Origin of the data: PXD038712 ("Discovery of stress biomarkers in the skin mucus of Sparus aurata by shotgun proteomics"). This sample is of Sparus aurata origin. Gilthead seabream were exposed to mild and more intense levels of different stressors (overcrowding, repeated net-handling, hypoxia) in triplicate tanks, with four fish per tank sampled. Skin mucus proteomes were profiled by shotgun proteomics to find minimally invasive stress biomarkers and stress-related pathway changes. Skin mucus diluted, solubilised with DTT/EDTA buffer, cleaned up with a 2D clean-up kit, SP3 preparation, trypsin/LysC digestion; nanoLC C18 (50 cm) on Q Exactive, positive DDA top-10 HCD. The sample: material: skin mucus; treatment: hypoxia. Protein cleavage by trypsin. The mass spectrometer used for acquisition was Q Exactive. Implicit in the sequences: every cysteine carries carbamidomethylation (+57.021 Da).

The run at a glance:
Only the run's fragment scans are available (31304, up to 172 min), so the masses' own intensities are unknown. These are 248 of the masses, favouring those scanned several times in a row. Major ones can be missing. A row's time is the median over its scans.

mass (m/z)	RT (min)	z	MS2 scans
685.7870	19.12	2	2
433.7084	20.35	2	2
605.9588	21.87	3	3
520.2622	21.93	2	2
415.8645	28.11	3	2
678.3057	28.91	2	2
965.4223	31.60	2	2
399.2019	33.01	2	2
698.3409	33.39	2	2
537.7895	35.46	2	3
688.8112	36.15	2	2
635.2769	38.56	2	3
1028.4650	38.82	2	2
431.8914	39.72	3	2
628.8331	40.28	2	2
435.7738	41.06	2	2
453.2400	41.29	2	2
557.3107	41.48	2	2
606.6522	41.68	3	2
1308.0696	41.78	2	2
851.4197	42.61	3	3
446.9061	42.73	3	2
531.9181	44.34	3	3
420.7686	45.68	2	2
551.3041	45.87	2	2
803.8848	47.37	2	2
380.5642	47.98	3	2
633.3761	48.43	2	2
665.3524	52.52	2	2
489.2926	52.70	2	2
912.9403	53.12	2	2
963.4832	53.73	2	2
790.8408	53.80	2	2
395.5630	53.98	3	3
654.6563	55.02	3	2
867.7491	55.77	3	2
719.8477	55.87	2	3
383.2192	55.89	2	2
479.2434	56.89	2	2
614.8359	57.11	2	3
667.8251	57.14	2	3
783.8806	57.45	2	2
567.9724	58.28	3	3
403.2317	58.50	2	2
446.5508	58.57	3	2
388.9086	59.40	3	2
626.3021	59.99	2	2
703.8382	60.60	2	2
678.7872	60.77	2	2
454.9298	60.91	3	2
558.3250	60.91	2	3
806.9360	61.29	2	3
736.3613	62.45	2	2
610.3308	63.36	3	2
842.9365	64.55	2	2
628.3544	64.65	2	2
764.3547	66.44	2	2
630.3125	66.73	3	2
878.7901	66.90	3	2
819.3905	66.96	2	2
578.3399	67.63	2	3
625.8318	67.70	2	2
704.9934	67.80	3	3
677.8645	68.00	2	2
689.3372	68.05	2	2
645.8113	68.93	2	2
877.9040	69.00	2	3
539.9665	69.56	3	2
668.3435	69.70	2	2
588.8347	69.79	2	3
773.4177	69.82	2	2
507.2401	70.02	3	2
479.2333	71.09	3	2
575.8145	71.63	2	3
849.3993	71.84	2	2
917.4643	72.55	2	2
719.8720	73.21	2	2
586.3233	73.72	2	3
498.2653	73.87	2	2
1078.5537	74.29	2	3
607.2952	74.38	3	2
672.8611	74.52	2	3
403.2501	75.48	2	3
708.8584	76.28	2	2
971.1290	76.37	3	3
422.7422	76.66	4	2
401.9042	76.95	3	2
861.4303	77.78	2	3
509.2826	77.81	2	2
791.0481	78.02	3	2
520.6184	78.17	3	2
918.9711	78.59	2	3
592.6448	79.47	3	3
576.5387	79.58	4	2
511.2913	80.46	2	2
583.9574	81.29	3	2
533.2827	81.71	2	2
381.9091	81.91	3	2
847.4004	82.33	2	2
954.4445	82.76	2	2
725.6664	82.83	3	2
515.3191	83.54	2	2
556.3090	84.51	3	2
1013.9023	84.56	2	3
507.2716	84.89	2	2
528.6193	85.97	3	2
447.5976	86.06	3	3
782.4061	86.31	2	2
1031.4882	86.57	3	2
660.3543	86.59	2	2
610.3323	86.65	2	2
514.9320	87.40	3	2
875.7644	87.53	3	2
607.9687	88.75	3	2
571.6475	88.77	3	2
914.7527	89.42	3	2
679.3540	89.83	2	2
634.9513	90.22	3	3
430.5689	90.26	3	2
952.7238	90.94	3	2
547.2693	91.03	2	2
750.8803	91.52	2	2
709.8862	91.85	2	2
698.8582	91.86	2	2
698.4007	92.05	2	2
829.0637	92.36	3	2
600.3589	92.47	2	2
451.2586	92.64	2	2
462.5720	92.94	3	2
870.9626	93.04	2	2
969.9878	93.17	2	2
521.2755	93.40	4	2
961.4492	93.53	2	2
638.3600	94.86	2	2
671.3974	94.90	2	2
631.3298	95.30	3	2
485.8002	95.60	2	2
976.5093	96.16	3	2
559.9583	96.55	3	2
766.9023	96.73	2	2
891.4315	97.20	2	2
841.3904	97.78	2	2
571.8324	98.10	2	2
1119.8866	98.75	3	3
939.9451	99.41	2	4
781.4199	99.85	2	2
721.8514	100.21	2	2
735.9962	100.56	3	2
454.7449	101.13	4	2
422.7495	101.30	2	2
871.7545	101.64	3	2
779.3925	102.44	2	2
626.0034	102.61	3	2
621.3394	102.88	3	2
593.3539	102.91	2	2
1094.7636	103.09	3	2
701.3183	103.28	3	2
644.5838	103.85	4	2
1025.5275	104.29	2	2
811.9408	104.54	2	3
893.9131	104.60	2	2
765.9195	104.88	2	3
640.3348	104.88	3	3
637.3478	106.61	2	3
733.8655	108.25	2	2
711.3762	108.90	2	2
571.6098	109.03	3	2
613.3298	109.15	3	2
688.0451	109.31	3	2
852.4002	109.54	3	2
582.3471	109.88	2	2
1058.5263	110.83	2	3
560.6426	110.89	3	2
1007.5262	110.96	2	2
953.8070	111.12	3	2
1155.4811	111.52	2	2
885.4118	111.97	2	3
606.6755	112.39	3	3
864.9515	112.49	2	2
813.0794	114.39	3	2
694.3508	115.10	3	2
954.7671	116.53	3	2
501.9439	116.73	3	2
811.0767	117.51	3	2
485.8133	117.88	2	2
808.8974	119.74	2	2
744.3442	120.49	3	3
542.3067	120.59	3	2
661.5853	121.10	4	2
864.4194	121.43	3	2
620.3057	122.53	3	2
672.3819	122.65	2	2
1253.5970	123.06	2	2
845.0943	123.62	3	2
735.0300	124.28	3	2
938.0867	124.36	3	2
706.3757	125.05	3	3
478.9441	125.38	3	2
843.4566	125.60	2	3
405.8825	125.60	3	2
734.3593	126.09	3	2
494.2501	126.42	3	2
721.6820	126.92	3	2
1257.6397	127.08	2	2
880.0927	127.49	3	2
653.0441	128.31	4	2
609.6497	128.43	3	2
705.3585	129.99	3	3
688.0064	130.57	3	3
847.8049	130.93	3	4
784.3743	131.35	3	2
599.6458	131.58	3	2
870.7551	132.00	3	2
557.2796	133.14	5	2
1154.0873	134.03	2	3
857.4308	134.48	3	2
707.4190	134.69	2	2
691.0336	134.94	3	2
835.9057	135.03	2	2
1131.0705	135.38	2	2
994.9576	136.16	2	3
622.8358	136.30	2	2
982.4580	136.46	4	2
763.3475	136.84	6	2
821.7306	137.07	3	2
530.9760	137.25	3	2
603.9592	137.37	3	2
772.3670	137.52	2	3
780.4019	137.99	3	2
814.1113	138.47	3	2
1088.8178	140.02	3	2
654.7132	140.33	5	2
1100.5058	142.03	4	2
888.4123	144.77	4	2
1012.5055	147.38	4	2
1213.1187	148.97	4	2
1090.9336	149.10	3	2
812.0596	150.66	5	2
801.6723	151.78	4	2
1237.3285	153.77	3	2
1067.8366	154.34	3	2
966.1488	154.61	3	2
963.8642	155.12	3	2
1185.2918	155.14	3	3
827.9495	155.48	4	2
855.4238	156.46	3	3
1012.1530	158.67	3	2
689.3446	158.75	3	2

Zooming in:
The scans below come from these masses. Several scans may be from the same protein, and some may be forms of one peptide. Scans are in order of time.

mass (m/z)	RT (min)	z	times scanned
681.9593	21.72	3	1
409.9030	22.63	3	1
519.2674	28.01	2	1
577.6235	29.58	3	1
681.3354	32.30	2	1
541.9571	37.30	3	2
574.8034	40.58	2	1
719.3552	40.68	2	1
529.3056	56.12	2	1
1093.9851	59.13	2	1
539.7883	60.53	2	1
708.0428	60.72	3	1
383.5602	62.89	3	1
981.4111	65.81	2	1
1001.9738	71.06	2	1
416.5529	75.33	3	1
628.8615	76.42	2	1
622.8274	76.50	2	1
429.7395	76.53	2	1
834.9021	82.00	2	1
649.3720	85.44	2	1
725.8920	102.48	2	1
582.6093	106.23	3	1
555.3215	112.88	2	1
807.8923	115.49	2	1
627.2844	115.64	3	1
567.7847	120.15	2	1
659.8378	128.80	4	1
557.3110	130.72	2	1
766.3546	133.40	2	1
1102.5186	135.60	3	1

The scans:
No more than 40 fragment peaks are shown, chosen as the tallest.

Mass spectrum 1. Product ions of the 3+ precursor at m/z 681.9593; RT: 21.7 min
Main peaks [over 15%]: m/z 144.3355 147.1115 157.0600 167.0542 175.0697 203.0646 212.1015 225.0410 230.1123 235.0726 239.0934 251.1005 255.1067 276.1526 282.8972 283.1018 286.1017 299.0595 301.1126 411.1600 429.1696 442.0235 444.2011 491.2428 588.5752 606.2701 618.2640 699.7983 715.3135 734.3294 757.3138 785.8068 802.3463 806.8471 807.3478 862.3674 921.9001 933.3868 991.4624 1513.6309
Candidate sequences:
1. SDTQVDYEDEKQDSQEK (high)
Assigned peaks: 147.1115: y1 | 175.0697: a2 | 203.0646: b2 | 212.1015: internal TQ-H2O | 230.1123: internal TQ | 276.1526: y2 | 286.1017: b3-H2O | 491.2428: y4 | 606.2701: y5 | 618.2640: y10^2+ | 699.7983: y11^2+ | 734.3294: y6 | 757.3138: y12^2+ | 806.8471: y13^2+ | 807.3478: y13^2+ isotope | 862.3674: y14-NH3^2+ | 991.4624: y8 | 1513.6309: y12

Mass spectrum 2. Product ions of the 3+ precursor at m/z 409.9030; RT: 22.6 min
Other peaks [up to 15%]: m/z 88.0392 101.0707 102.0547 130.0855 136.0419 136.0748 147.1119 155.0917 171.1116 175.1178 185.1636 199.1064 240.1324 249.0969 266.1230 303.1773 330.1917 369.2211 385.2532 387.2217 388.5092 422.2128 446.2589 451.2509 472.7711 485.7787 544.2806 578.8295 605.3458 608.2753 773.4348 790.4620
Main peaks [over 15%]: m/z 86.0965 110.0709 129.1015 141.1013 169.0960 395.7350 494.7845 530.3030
Candidate sequences:
1. APAPTPAPRPPR (high)
Assigned peaks: 141.1013: a2 | 169.0960: b2 | 171.1116: internal PT-CO | 175.1178: y1 | 199.1064: internal PT | 240.1324: b3 | 303.1773: y5-NH3^2+ | 330.1917: y9^3+ | 369.2211: y3 | 387.2217: y7-NH3^2+ | 395.7350: y7^2+ | 446.2589: y8^2+ | 485.7787: y9-H2O^2+ | 494.7845: y9^2+ | 530.3030: y10^2+ | 578.8295: y11^2+ | 605.3458: y5-NH3 | 773.4348: y7-NH3 | 790.4620: y7

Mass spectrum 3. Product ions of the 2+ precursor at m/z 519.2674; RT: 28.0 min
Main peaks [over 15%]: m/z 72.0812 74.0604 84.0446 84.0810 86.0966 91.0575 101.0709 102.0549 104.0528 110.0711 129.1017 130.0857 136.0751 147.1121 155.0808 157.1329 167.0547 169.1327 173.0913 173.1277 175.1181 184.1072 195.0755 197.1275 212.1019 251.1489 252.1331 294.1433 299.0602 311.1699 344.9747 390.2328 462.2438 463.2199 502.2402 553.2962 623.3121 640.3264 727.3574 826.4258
Candidate sequences:
1. NPVSSYSGVK (high)
Assigned peaks: 72.0812: immonium V | 84.0810: immonium K-NH3 | 129.1017: y1-H2O | 130.0857: y1-NH3 | 136.0751: immonium Y | 147.1121: y1 | 184.1072: a2 | 195.0755: b2-NH3 | 212.1019: b2 | 294.1433: b3-NH3 | 311.1699: b3 | 390.2328: y4 | 462.2438: y9^2+ | 553.2962: y5 | 640.3264: y6 | 727.3574: y7 | 826.4258: y8

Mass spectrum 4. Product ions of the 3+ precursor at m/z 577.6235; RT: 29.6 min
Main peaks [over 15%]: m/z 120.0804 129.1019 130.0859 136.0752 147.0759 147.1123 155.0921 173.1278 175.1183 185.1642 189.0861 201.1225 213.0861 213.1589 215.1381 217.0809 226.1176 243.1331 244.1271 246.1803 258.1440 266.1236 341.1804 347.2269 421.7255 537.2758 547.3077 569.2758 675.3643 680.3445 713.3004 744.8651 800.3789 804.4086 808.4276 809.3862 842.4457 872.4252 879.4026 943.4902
Candidate sequences:
1. LEEERQAAEQAETVK (high)
Assigned peaks: 129.1019: y1-H2O | 130.0859: y1-NH3 | 147.1123: y1 | 215.1381: a2 | 243.1331: b2 | 246.1803: y2 | 347.2269: y3 | 547.3077: y5 | 675.3643: y6 | 680.3445: y12^2+ | 744.8651: y13^2+ | 800.3789: y14-H2O^2+ | 804.4086: y7 | 809.3862: y14^2+

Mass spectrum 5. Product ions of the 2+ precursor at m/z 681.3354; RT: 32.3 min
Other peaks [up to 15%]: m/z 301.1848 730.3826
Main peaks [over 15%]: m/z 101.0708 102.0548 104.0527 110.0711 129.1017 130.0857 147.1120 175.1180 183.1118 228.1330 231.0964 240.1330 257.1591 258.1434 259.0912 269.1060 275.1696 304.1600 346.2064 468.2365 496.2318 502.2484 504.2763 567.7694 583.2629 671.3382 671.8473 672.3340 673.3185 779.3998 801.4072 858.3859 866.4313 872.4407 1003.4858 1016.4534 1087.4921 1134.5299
Candidate sequences:
1. GAVMHSFQSAAQK (high)
Assigned peaks: 101.0708: a2 | 104.0527: immonium M | 110.0711: immonium H | 129.1017: y1-H2O | 130.0857: y1-NH3 | 147.1120: y1 | 228.1330: b3 | 257.1591: y2-H2O | 258.1434: y2-NH3 | 269.1060: internal MH | 275.1696: y2 | 346.2064: y3 | 468.2365: a5 | 496.2318: b5 | 502.2484: y9^2+ | 504.2763: y5 | 567.7694: y10^2+ | 583.2629: b6 | 779.3998: y7 | 858.3859: b8 | 866.4313: y8 | 1003.4858: y9 | 1016.4534: b10 | 1087.4921: b11 | 1134.5299: y10

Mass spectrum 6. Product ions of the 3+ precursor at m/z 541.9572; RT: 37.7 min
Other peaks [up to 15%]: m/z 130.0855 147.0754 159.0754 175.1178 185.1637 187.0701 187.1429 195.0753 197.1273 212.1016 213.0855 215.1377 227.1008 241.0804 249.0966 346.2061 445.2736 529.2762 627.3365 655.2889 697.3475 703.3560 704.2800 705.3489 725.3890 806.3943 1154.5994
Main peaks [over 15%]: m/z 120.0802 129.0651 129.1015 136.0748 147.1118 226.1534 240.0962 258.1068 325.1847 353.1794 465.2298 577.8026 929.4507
Candidate sequences: no peptide assigned

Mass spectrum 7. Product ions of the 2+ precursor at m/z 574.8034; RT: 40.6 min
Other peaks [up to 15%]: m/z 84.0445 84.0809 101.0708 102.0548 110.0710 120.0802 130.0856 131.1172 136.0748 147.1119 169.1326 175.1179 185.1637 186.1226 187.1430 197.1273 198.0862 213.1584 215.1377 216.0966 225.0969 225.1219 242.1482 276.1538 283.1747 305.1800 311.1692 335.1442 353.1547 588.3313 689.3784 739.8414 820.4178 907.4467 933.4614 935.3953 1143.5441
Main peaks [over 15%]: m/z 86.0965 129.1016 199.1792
Candidate sequences:
1. GGTIMTPSVSAK (high)
Assigned peaks: 84.0809: immonium K-NH3 | 86.0965: immonium L/I | 129.1016: y1-H2O | 130.0856: y1-NH3 | 147.1119: y1 | 187.1430: internal TI-CO | 197.1273: internal TI-H2O | 198.0862: b3-H2O | 215.1377: internal TI | 216.0966: b3 | 305.1800: y3 | 311.1692: b4-H2O | 588.3313: y6 | 689.3784: y7 | 820.4178: y8

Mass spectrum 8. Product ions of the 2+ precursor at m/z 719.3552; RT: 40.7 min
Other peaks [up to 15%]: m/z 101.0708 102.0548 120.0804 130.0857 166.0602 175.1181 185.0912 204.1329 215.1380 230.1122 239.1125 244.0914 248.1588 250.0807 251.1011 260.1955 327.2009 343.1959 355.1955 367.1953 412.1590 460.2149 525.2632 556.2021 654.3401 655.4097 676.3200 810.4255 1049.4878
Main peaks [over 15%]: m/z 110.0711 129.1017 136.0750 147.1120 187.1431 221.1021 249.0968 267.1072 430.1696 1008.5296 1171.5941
Candidate sequences:
1. EHYPTGVSTVYGK (high)
Assigned peaks: 102.0548: a1 | 110.0711: immonium H | 129.1017: y1-H2O | 130.0857: y1-NH3 | 136.0750: immonium Y | 147.1120: y1 | 204.1329: y2 | 239.1125: a2 | 249.0968: b2-H2O | 267.1072: b2 | 355.1955: internal PTGV | 367.1953: y3 | 412.1590: b3-H2O | 430.1696: b3 | 654.3401: y6 | 810.4255: y8 | 1008.5296: y10 | 1171.5941: y11

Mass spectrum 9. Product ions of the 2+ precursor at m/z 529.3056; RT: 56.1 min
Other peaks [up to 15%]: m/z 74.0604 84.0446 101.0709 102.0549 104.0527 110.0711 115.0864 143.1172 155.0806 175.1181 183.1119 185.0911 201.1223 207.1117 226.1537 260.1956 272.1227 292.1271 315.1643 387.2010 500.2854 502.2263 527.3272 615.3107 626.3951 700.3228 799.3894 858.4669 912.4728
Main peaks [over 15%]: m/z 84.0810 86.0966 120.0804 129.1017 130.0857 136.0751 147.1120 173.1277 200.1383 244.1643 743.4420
Candidate sequences:
1. AKDPFAALPK (fairly high)
Assigned peaks: 84.0810: immonium K-NH3 | 86.0966: immonium L/I | 120.0804: immonium F | 129.1017: y1-H2O | 130.0857: y1-NH3 | 147.1120: y1 | 183.1119: b2-NH3 | 200.1383: b2 | 226.1537: y2-H2O | 244.1643: y2 | 315.1643: b3 | 387.2010: internal PFAA | 500.2854: internal PFAAL | 743.4420: y7 | 858.4669: y8

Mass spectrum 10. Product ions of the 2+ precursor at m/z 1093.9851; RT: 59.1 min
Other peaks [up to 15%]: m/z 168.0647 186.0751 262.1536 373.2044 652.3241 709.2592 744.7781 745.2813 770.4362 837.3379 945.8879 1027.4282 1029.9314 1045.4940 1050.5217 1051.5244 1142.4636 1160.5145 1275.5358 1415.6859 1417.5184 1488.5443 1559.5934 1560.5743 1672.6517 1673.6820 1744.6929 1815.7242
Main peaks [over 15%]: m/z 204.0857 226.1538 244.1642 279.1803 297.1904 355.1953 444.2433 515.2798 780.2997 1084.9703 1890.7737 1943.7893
Candidate sequences:
1. KPAPEEEMDDCDAALAAEPK (high)
Assigned peaks: 226.1538: b2 | 244.1642: y2 | 279.1803: b3-H2O | 297.1904: b3 | 355.1953: y3-H2O | 373.2044: y3 | 444.2433: y4 | 515.2798: y5 | 652.3241: b6 | 709.2592: b12^2+ | 744.7781: b13^2+ | 745.2813: b13^2+ isotope | 770.4362: y8 | 780.2997: b14^2+ | 945.8879: y17^2+ | 1027.4282: b9 | 1029.9314: y19^2+ | 1045.4940: y10 | 1084.9703: p-H2O^2+ | 1142.4636: b10 | 1160.5145: y11 | 1275.5358: y12 | 1417.5184: b12 | 1488.5443: b13 | 1559.5934: b14 | 1672.6517: b15 | 1890.7737: y17 | 1943.7893: b18

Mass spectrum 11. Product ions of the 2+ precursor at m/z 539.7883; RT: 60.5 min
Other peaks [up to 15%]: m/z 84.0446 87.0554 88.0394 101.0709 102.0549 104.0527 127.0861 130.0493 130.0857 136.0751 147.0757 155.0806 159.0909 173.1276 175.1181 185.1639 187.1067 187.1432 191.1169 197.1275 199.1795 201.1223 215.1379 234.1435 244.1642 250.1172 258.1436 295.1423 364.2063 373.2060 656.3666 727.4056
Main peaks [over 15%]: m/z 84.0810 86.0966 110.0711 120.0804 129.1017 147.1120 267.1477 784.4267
Candidate sequences:
1. FFGPNQLQK (fairly high)
Assigned peaks: 84.0446: immonium Q-NH3 | 84.0810: immonium K-NH3 | 86.0966: immonium L/I | 87.0554: immonium N | 101.0709: immonium Q | 120.0804: immonium F | 127.0861: internal GP-CO | 129.1017: y1-H2O | 130.0857: y1-NH3 | 147.1120: y1 | 155.0806: internal GP | 258.1436: y2-NH3 | 267.1477: a2 | 295.1423: b2 | 364.2063: y6^2+ | 727.4056: y6 | 784.4267: y7

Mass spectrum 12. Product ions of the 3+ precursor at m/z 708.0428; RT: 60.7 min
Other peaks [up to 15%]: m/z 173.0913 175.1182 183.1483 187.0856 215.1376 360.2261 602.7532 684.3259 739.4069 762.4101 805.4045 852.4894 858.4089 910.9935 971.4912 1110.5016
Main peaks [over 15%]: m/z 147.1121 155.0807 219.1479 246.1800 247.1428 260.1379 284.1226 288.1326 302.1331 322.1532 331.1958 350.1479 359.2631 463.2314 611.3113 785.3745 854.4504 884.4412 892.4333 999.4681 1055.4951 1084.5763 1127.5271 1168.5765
Candidate sequences:
1. ATELGQTLNENVIKPTHEK (fairly high)
Assigned peaks: 147.1121: y1 | 155.0807: b2-H2O | 173.0913: b2 | 284.1226: b3-H2O | 302.1331: b3 | 611.3113: y5 | 739.4069: y6 | 852.4894: y7 | 854.4504: y15^2+ | 910.9935: y16^2+
Probable co-eluting peptide: TWQDVTTSSAYR, 2+, precursor 707.83. Ions: 175.1182: y1 | 288.1326: b2 | 684.3259: y6 | 785.3745: y7 | 884.4412: y8 | 999.4681: y9 | 1127.5271: y10

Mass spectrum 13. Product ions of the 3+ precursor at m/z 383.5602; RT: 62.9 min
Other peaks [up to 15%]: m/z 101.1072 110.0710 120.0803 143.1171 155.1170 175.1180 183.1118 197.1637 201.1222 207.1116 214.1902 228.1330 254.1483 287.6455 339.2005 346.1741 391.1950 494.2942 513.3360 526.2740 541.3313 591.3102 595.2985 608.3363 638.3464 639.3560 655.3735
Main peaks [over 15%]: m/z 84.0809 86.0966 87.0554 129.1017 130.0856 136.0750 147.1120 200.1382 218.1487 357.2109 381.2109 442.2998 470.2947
Candidate sequences:
1. KIDLANIYAK (medium)
2. KIDLANLYAK (very low)
Mass alone cannot separate the I and L versions.
Assigned peaks, assuming the first: 84.0809: immonium K-NH3 | 86.0966: immonium L/I | 87.0554: immonium N | 101.1072: a1 | 129.1017: y1-H2O | 130.0856: y1-NH3 | 136.0750: immonium Y | 147.1120: y1 | 200.1382: y2-H2O | 201.1222: y2-NH3 | 214.1902: a2 | 218.1487: y2 | 228.1330: internal NI | 339.2005: b3-H2O | 357.2109: b3 | 381.2109: y3 | 391.1950: internal NIY | 442.2998: a4 | 470.2947: b4 | 494.2942: y4 | 513.3360: a5 | 541.3313: b5 | 591.3102: y5-NH3 | 608.3363: y5 | 638.3464: b6-NH3 | 655.3735: b6

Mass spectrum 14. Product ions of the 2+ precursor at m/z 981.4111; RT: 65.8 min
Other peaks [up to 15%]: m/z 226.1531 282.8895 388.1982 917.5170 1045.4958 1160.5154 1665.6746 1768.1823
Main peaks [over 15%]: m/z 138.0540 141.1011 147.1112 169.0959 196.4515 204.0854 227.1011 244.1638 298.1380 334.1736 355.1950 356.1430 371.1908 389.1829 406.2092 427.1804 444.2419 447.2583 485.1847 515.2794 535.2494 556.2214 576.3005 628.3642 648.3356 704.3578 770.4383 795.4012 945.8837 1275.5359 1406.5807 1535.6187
Relative to scan 10, this peptide measures about 225.15 Da lighter. Shared peaks include that scan's y2, y4, y5, y8, y10, y11, y12 and y17^2+. Shifted by that mass: scan 10's b6 to 427.1804 (b4 here).
Candidate sequences:
1. APEEEMDDCDAALAAEPK (high)
Assigned peaks: 141.1011: a2 | 147.1112: y1 | 169.0959: b2 | 226.1531: y2-H2O | 227.1011: internal PE | 244.1638: y2 | 298.1380: b3 | 355.1950: y3-H2O | 356.1430: internal PEE | 371.1908: internal DAAL | 427.1804: b4 | 444.2419: y4 | 485.1847: internal PEEE | 515.2794: y5 | 556.2214: b5 | 628.3642: y6 | 770.4383: y8 | 945.8837: y17^2+ | 1045.4958: y10 | 1160.5154: y11 | 1275.5359: y12 | 1406.5807: y13 | 1535.6187: y14

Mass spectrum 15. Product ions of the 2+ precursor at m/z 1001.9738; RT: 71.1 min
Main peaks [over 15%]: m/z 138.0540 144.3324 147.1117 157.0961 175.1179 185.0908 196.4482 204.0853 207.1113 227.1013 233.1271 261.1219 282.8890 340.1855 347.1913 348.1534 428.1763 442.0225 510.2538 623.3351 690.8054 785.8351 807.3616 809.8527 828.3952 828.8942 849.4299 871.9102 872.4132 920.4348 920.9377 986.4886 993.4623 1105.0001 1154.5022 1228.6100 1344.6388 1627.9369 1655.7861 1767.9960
Candidate sequences:
1. YPSPSQDELHPEIYAEK (high)
Assigned peaks: 147.1117: y1 | 157.0961: internal PS-CO | 185.0908: internal PS | 227.1013: internal PE | 233.1271: a2 | 261.1219: b2 | 340.1855: internal PEI | 347.1913: y3 | 348.1534: b3 | 428.1763: internal PSQD | 510.2538: y4 | 623.3351: y5 | 690.8054: b12^2+ | 828.3952: y14^2+ | 849.4299: y7 | 871.9102: y15^2+ | 872.4132: y15^2+ isotope | 920.4348: y16^2+ | 920.9377: y16^2+ isotope | 986.4886: y8 | 993.4623: p-NH3^2+ | 1154.5022: b10 | 1228.6100: y10 | 1655.7861: y14

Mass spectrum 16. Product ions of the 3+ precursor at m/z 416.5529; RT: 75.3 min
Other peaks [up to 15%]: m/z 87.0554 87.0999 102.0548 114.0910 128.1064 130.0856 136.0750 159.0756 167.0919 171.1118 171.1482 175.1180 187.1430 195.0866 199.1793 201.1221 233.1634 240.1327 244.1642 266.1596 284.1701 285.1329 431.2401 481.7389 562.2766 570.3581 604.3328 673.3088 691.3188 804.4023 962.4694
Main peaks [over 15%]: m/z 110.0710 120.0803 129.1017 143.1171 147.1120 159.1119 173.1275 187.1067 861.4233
Candidate sequences:
1. SVVTGIEMFHK (high)
Assigned peaks: 102.0548: immonium E | 110.0710: immonium H | 120.0803: immonium F | 129.1017: y1-H2O | 130.0856: y1-NH3 | 143.1171: internal GI-CO | 147.1120: y1 | 159.0756: internal TG | 159.1119: a2 | 171.1118: internal GI | 173.1275: internal VT-CO | 187.1067: b2 | 201.1221: internal VT | 266.1596: y2-H2O | 284.1701: y2 | 285.1329: internal FH | 431.2401: y3 | 481.7389: y8^2+ | 562.2766: y4 | 673.3088: y5-H2O | 691.3188: y5 | 804.4023: y6 | 861.4233: y7 | 962.4694: y8

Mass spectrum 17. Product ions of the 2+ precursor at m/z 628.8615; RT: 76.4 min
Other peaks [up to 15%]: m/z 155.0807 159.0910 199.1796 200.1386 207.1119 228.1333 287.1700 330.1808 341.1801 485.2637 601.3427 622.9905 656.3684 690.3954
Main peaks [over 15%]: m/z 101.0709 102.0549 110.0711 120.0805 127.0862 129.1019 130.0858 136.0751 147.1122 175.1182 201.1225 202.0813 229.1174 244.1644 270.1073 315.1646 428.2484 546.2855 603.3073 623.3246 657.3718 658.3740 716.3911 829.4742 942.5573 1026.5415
Candidate sequences:
1. SNIILLGPTGSGK (high)
Assigned peaks: 127.0862: internal GP-CO | 129.1019: y1-H2O | 130.0858: y1-NH3 | 147.1122: y1 | 155.0807: internal GP | 200.1386: internal NI-CO | 202.0813: b2 | 228.1333: internal NI | 287.1700: a3 | 315.1646: b3 | 428.2484: b4 | 546.2855: y6 | 603.3073: y7 | 716.3911: y8 | 829.4742: y9 | 942.5573: y10

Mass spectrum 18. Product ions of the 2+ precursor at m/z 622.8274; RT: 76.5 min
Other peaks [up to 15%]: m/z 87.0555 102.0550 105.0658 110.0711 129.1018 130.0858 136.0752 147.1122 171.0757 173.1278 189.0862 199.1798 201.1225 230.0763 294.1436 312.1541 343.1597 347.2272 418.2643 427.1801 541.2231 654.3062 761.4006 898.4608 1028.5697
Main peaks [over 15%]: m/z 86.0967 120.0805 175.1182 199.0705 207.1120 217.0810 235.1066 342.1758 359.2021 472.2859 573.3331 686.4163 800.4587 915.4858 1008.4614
Candidate sequences:
1. ESIDNLTIPSR (high)
Assigned peaks: 86.0967: immonium L/I | 87.0555: immonium N | 102.0550: a1 | 173.1278: internal SI-CO | 175.1182: y1 | 189.0862: a2 | 199.0705: b2-H2O | 201.1225: internal SI | 217.0810: b2 | 230.0763: internal DN | 312.1541: b3-H2O | 342.1758: y3-NH3 | 343.1597: internal IDN | 359.2021: y3 | 427.1801: b4-H2O | 472.2859: y4 | 541.2231: b5-H2O | 573.3331: y5 | 654.3062: b6-H2O | 686.4163: y6 | 800.4587: y7 | 898.4608: y8-NH3 | 915.4858: y8 | 1028.5697: y9
Probable co-eluting peptide: SFSCDDLASLK, 2+, precursor 621.79. Ions: 147.1122: y1 | 235.1066: b2 | 347.2272: y3 | 418.2643: y4 | 761.4006: y7 | 1008.4614: y9

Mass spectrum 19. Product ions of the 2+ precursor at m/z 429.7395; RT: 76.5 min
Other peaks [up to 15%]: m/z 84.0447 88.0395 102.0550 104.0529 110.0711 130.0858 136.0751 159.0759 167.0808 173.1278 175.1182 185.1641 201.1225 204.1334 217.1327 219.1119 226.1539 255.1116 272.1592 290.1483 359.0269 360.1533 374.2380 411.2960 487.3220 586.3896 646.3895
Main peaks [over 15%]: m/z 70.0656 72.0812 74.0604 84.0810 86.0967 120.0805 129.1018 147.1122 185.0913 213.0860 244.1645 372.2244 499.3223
Candidate sequences:
1. DPFAALPK (high)
Assigned peaks: 70.0656: immonium P | 84.0810: immonium K-NH3 | 86.0967: immonium L/I | 88.0395: a1 | 120.0805: immonium F | 129.1018: y1-H2O | 130.0858: y1-NH3 | 147.1122: y1 | 185.0913: a2 | 213.0860: b2 | 219.1119: internal FA | 226.1539: y2-H2O | 244.1645: y2 | 290.1483: internal FAA | 360.1533: b3 | 372.2244: y7^2+ | 499.3223: y5 | 646.3895: y6

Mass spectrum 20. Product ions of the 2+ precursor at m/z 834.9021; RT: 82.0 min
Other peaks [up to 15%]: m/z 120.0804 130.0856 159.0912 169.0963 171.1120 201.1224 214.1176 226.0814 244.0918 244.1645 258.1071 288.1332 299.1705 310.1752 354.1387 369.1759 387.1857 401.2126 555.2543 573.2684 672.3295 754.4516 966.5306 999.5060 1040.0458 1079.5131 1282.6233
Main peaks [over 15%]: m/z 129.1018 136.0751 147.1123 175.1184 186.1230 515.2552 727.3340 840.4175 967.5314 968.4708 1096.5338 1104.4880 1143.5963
Candidate sequences:
1. LGDTWQQLPDNPER (high)
Assigned peaks: 159.0912: immonium W | 171.1120: b2 | 175.1184: y1 | 288.1332: internal TW | 369.1759: b4-H2O | 387.1857: b4 | 401.2126: y3 | 515.2552: y4 | 555.2543: b5-H2O | 573.2684: b5 | 727.3340: y6 | 840.4175: y7 | 968.4708: y8 | 1079.5131: y9-NH3 | 1096.5338: y9 | 1282.6233: y10

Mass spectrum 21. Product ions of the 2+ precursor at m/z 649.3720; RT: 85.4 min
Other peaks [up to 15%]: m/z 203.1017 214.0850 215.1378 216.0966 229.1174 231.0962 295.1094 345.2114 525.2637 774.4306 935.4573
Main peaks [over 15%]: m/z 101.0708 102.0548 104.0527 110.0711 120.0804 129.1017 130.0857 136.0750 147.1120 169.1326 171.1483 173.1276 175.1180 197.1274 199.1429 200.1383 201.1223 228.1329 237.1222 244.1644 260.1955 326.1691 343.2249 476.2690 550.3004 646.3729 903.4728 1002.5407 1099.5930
Candidate sequences:
1. VVPVEQAVSELK (high)
Assigned peaks: 101.0708: immonium Q | 102.0548: immonium E | 129.1017: y1-H2O | 130.0857: y1-NH3 | 147.1120: y1 | 171.1483: a2 | 199.1429: b2 | 260.1955: y2 | 326.1691: internal PVE | 476.2690: y4 | 525.2637: internal PVEQA | 550.3004: y10^2+ | 646.3729: y6 | 774.4306: y7 | 903.4728: y8 | 1002.5407: y9 | 1099.5930: y10

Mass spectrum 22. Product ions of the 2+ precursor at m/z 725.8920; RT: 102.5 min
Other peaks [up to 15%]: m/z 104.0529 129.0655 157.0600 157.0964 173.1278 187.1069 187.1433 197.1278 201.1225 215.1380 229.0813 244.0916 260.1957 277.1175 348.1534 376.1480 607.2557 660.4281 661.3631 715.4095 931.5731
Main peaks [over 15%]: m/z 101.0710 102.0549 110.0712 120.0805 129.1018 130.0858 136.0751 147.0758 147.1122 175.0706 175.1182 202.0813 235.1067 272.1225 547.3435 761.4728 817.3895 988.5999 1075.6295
Candidate sequences:
1. SSSNSGGLTISSLLK (high)
Assigned peaks: 129.1018: y1-H2O | 130.0858: y1-NH3 | 147.0758: a2 | 147.1122: y1 | 157.0600: b2-H2O | 175.0706: b2 | 202.0813: internal SGG | 244.0916: b3-H2O | 260.1957: y2 | 376.1480: b4 | 547.3435: y5 | 660.4281: y6 | 761.4728: y7 | 931.5731: y9 | 988.5999: y10 | 1075.6295: y11

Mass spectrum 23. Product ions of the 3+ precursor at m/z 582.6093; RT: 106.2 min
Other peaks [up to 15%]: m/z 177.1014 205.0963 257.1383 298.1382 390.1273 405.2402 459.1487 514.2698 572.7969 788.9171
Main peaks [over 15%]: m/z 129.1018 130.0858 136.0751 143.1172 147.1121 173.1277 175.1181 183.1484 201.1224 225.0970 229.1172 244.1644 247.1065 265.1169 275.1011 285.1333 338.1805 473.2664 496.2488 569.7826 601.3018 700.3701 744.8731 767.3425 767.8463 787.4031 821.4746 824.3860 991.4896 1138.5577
Candidate sequences:
1. EYDSIFGFSVSHTTR (high)
Assigned peaks: 136.0751: immonium Y | 173.1277: internal SI-CO | 175.1181: y1 | 177.1014: internal FG-CO | 201.1224: internal SI | 205.0963: internal FG | 225.0970: internal SH | 265.1169: a2 | 275.1011: b2-H2O | 390.1273: b3-H2O | 496.2488: y9^2+ | 514.2698: y4 | 569.7826: y10^2+ | 601.3018: y5 | 700.3701: y6 | 787.4031: y7 | 991.4896: y9 | 1138.5577: y10

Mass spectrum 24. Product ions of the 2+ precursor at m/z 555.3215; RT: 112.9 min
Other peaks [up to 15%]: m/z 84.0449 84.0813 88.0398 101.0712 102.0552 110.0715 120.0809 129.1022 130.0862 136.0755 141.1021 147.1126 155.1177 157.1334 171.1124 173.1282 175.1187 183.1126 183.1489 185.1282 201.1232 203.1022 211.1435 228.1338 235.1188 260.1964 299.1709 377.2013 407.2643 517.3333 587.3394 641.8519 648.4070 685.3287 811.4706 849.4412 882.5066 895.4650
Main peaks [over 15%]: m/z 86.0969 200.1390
Candidate sequences:
1. NIAYGLAFIK (high)
Assigned peaks: 84.0813: immonium K-NH3 | 86.0969: immonium L/I | 120.0809: immonium F | 129.1022: y1-H2O | 130.0862: y1-NH3 | 136.0755: immonium Y | 147.1126: y1 | 157.1334: internal IA-CO | 171.1124: internal GL | 185.1282: internal IA | 200.1390: a2 | 228.1338: b2 | 260.1964: y2 | 299.1709: b3 | 407.2643: y3 | 648.4070: y6 | 811.4706: y7 | 882.5066: y8

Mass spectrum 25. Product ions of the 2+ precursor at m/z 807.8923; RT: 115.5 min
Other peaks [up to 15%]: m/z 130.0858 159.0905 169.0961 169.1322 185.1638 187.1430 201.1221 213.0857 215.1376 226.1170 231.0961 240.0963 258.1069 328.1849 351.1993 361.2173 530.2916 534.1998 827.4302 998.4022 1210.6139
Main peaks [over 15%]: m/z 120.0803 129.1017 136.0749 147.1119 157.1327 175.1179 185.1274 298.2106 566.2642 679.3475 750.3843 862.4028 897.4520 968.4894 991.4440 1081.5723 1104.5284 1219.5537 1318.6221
Candidate sequences:
1. SSTEELAFALGNYGR (high)
Assigned peaks: 120.0803: immonium F | 136.0749: immonium Y | 175.1179: y1 | 213.0857: internal TE-H2O | 231.0961: internal TE | 258.1069: b3-H2O | 534.1998: b5 | 566.2642: y5 | 679.3475: y6 | 750.3843: y7 | 897.4520: y8 | 968.4894: y9 | 1081.5723: y10 | 1210.6139: y11
Probable co-eluting peptide: ALLVDLEPGTMDSVR, 2+, precursor 808.42. Ions: 185.1274: b2 | 298.2106: b3 | 361.2173: y3 | 862.4028: y8 | 991.4440: y9 | 1104.5284: y10 | 1219.5537: y11 | 1318.6221: y12

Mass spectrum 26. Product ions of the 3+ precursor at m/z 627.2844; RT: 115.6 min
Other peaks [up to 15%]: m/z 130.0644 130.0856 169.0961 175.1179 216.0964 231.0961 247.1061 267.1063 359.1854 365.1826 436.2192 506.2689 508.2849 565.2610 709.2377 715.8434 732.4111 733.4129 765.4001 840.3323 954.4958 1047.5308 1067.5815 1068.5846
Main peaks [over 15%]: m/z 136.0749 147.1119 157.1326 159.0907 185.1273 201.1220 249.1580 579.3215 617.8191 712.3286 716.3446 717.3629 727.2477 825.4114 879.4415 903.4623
Candidate sequences:
1. EHSEEDLSQLFEASMK (high)
Assigned peaks: 130.0856: y1-NH3 | 147.1119: y1 | 267.1063: b2 | 365.1826: y3 | 436.2192: y4 | 565.2610: y5 | 709.2377: b6-H2O | 712.3286: y6 | 727.2477: b6 | 825.4114: y7 | 840.3323: b7
Probable co-eluting peptide: HTVAVAWGGVSVPNSPFR, 3+, precursor 627.66. Ions: 175.1179: y1 | 506.2689: y4 | 508.2849: b5 | 579.3215: b6 | 717.3629: y6 | 765.4001: b7 | 879.4415: b9 | 903.4623: y8

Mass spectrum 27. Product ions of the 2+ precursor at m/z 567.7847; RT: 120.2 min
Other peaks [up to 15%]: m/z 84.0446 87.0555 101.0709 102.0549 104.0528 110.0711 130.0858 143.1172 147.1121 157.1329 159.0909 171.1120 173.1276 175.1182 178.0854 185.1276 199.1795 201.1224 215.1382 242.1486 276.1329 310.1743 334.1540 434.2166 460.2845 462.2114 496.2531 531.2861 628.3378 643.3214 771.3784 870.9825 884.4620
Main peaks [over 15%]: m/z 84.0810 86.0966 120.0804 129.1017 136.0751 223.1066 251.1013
Candidate sequences:
1. SYLGAFWYK (high)
Assigned peaks: 84.0810: immonium K-NH3 | 86.0966: immonium L/I | 120.0804: immonium F | 129.1017: y1-H2O | 130.0858: y1-NH3 | 136.0751: immonium Y | 143.1172: internal LG-CO | 147.1121: y1 | 159.0909: immonium W | 171.1120: internal LG | 223.1066: a2 | 242.1486: internal LGA | 251.1013: b2 | 276.1329: internal GAF | 310.1743: y2 | 334.1540: internal FW | 434.2166: y7-NH3^2+ | 462.2114: internal GAFW | 496.2531: y3 | 643.3214: y4 | 771.3784: y6 | 884.4620: y7

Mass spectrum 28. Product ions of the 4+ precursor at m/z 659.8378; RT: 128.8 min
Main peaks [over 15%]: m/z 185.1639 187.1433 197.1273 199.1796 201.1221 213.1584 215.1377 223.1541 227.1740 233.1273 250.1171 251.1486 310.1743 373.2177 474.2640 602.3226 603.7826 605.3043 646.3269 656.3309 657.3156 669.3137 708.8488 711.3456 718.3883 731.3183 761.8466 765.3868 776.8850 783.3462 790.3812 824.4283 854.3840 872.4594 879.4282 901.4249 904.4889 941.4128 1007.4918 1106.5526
Candidate sequences:
1. HIMDQRPLEESEGPISVIMTPTR (fairly high)
Assigned peaks: 223.1541: a2 | 251.1486: b2 | 373.2177: y3 | 474.2640: y4 | 605.3043: y5 | 718.3883: y6 | 761.8466: b13^2+ | 901.4249: b16-H2O^2+ | 904.4889: y8 | 1007.4918: b18-H2O^2+

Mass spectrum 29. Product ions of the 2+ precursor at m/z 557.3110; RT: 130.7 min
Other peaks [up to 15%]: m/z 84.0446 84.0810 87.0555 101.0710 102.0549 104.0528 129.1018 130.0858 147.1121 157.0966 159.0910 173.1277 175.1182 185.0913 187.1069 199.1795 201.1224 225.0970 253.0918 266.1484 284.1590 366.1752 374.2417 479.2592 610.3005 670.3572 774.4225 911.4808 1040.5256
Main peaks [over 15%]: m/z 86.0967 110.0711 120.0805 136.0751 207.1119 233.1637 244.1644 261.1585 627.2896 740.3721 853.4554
Candidate sequences:
1. LFLIGTYMR (high)
Assigned peaks: 86.0967: immonium L/I | 104.0528: immonium M | 120.0805: immonium F | 136.0751: immonium Y | 175.1182: y1 | 233.1637: a2 | 261.1585: b2 | 374.2417: b3 | 627.2896: y5 | 740.3721: y6 | 853.4554: y7

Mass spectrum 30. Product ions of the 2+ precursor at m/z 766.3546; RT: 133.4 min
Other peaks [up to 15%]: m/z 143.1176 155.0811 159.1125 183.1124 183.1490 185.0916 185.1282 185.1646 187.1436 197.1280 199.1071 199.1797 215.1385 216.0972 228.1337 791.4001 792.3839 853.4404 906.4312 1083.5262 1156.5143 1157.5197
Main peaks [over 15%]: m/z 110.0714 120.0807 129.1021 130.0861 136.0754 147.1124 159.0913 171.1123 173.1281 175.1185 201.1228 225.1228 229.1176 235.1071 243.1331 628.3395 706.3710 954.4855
Candidate sequences:
1. DFWETFGSNTSLK (fairly high)
Assigned peaks: 120.0807: immonium F | 129.1021: y1-H2O | 130.0861: y1-NH3 | 147.1124: y1 | 159.0913: immonium W | 235.1071: a2 | 706.3710: y7 | 853.4404: y8 | 954.4855: y9 | 1083.5262: y10

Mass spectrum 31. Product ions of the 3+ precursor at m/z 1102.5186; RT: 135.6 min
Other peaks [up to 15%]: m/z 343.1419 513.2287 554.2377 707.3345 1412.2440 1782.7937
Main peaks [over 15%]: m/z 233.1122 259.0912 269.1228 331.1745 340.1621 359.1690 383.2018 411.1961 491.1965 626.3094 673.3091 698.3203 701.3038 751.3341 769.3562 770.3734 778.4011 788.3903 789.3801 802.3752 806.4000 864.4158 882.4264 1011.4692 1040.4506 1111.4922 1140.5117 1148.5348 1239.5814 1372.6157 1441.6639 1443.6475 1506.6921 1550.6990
Candidate sequences:
1. LYQSTGGVPGGMPGGFP[+15.9949]GGGAAPGGGASSGPTIEEVD via the M+1 peak (medium)
2. LYQSTGGVPGGMP[+15.9949]GGFPGGGAAPGGGASSGPTIEEVD via the M+1 peak (very low)
Positional isomers that this scan does not fully resolve.
Assigned peaks, assuming the first: 233.1122: y2 | 269.1228: internal PGGG | 340.1621: internal PGGGA | 343.1419: internal PGGM | 359.1690: internal PGGF | 491.1965: y4 | 707.3345: b7 | 778.4011: a8 | 788.3903: b8-H2O | 789.3801: b8-NH3 | 802.3752: y7 | 806.4000: b8 | 1148.5348: b12 | 1372.6157: y15 | 1443.6475: y16 | 1506.6921: b16

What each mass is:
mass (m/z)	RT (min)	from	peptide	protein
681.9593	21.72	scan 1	SDTQVDYEDEKQDSQEK	ENSA
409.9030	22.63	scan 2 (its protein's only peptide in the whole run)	APAPTPAPRPPR	Proline and serine rich 2 (A0A671Y7R1) (rests on one peptide)
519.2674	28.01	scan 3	NPVSSYSGVK	Interferon-induced protein with tetratricopeptide repeats 1-like (A0A671URK2)
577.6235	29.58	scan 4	LEEERQAAEQAETVK	DDX46
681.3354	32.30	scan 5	GAVMHSFQSAAQK	MARS1
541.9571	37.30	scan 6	unknown	-
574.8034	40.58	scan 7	GGTIMTPSVSAK	DDX46
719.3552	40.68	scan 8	EHYPTGVSTVYGK	capza1b
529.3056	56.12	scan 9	AKDPFAALPK	EEF1G
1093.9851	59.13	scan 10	KPAPEEEMDDCDAALAAEPK	EEF1G
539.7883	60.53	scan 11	FFGPNQLQK	xrcc1
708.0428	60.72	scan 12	ATELGQTLNENVIKPTHEK	ARFGAP1
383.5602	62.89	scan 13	KIDLANIYAK (I or L uncertain)	Interferon-induced protein with tetratricopeptide repeats 1-like (A0A671URK2)
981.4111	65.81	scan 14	APEEEMDDCDAALAAEPK	EEF1G
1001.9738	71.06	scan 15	YPSPSQDELHPEIYAEK	Interferon-induced protein with tetratricopeptide repeats 1-like (A0A671URK2)
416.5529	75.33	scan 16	SVVTGIEMFHK	TUFM
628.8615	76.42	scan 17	SNIILLGPTGSGK	CLPX
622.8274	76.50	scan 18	ESIDNLTIPSR	IARS1
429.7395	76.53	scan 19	DPFAALPK	EEF1G
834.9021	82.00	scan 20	LGDTWQQLPDNPER	a variant or close relative of Tripartite motif containing 35-12 (A0A671WMY2)
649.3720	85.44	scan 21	VVPVEQAVSELK	Tripartite motif containing 35-12 (A0A671WMY2)
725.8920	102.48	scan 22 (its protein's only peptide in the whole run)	SSSNSGGLTISSLLK	VPS53 (rests on one peptide)
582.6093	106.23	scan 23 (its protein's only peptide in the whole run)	EYDSIFGFSVSHTTR	GUK1 (rests on one peptide)
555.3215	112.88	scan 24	NIAYGLAFIK	xrcc1
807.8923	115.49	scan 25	SSTEELAFALGNYGR	SKIC3
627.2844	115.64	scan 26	EHSEEDLSQLFEASMK	ADHFE1
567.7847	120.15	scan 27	SYLGAFWYK	a variant or close relative of Microfibril-associated glycoprotein 4-like (A0A671UI57)
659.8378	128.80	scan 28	HIMDQRPLEESEGPISVIMTPTR	DDX46
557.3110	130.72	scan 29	LFLIGTYMR	arl9
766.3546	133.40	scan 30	DFWETFGSNTSLK	ARFGAP1
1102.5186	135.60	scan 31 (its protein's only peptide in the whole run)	LYQSTGGVPGGMPGGFP[+15.9949]GGGAAPGGGASSGPTIEEVD via the M+1 peak (site uncertain)	HSPA8 (rests on one peptide)

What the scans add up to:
- Scans 3, 13 and 15: 3 peptides of Interferon-induced protein with tetratricopeptide repeats 1-like (LOC115590993, A0A671URK2). These scans cover residues 127-143, 244-253 and 332-341 of its 436 residues.
- Scans 4, 7 and 28: 3 peptides of Probable ATP-dependent RNA helicase DDX46 (DDX46, A0A671Y5G7). These scans cover residues 446-468, 914-925 and 947-961 of its 1151 residues.
- Scans 9, 10, 14 and 19: 4 peptides of Eukaryotic translation elongation factor 1 gamma (EEF1G, A0A671VRJ6). These scans cover residues 256-285 of its 429 residues.
- Scans 11 and 24: 2 peptides of DNA repair protein XRCC1 (xrcc1, A0A671Y943). These scans cover residues 109-117 and 138-147 of its 628 residues.
- Scans 12 and 30: 2 peptides of ADP-ribosylation factor GTPase-activating protein 1 (ARFGAP1, A0A671U454). These scans cover residues 256-274 and 339-351 of its 425 residues.
- Scans 20 and 21: 2 peptides of Tripartite motif containing 35-12 (A0A671WMY2) or of its close relatives.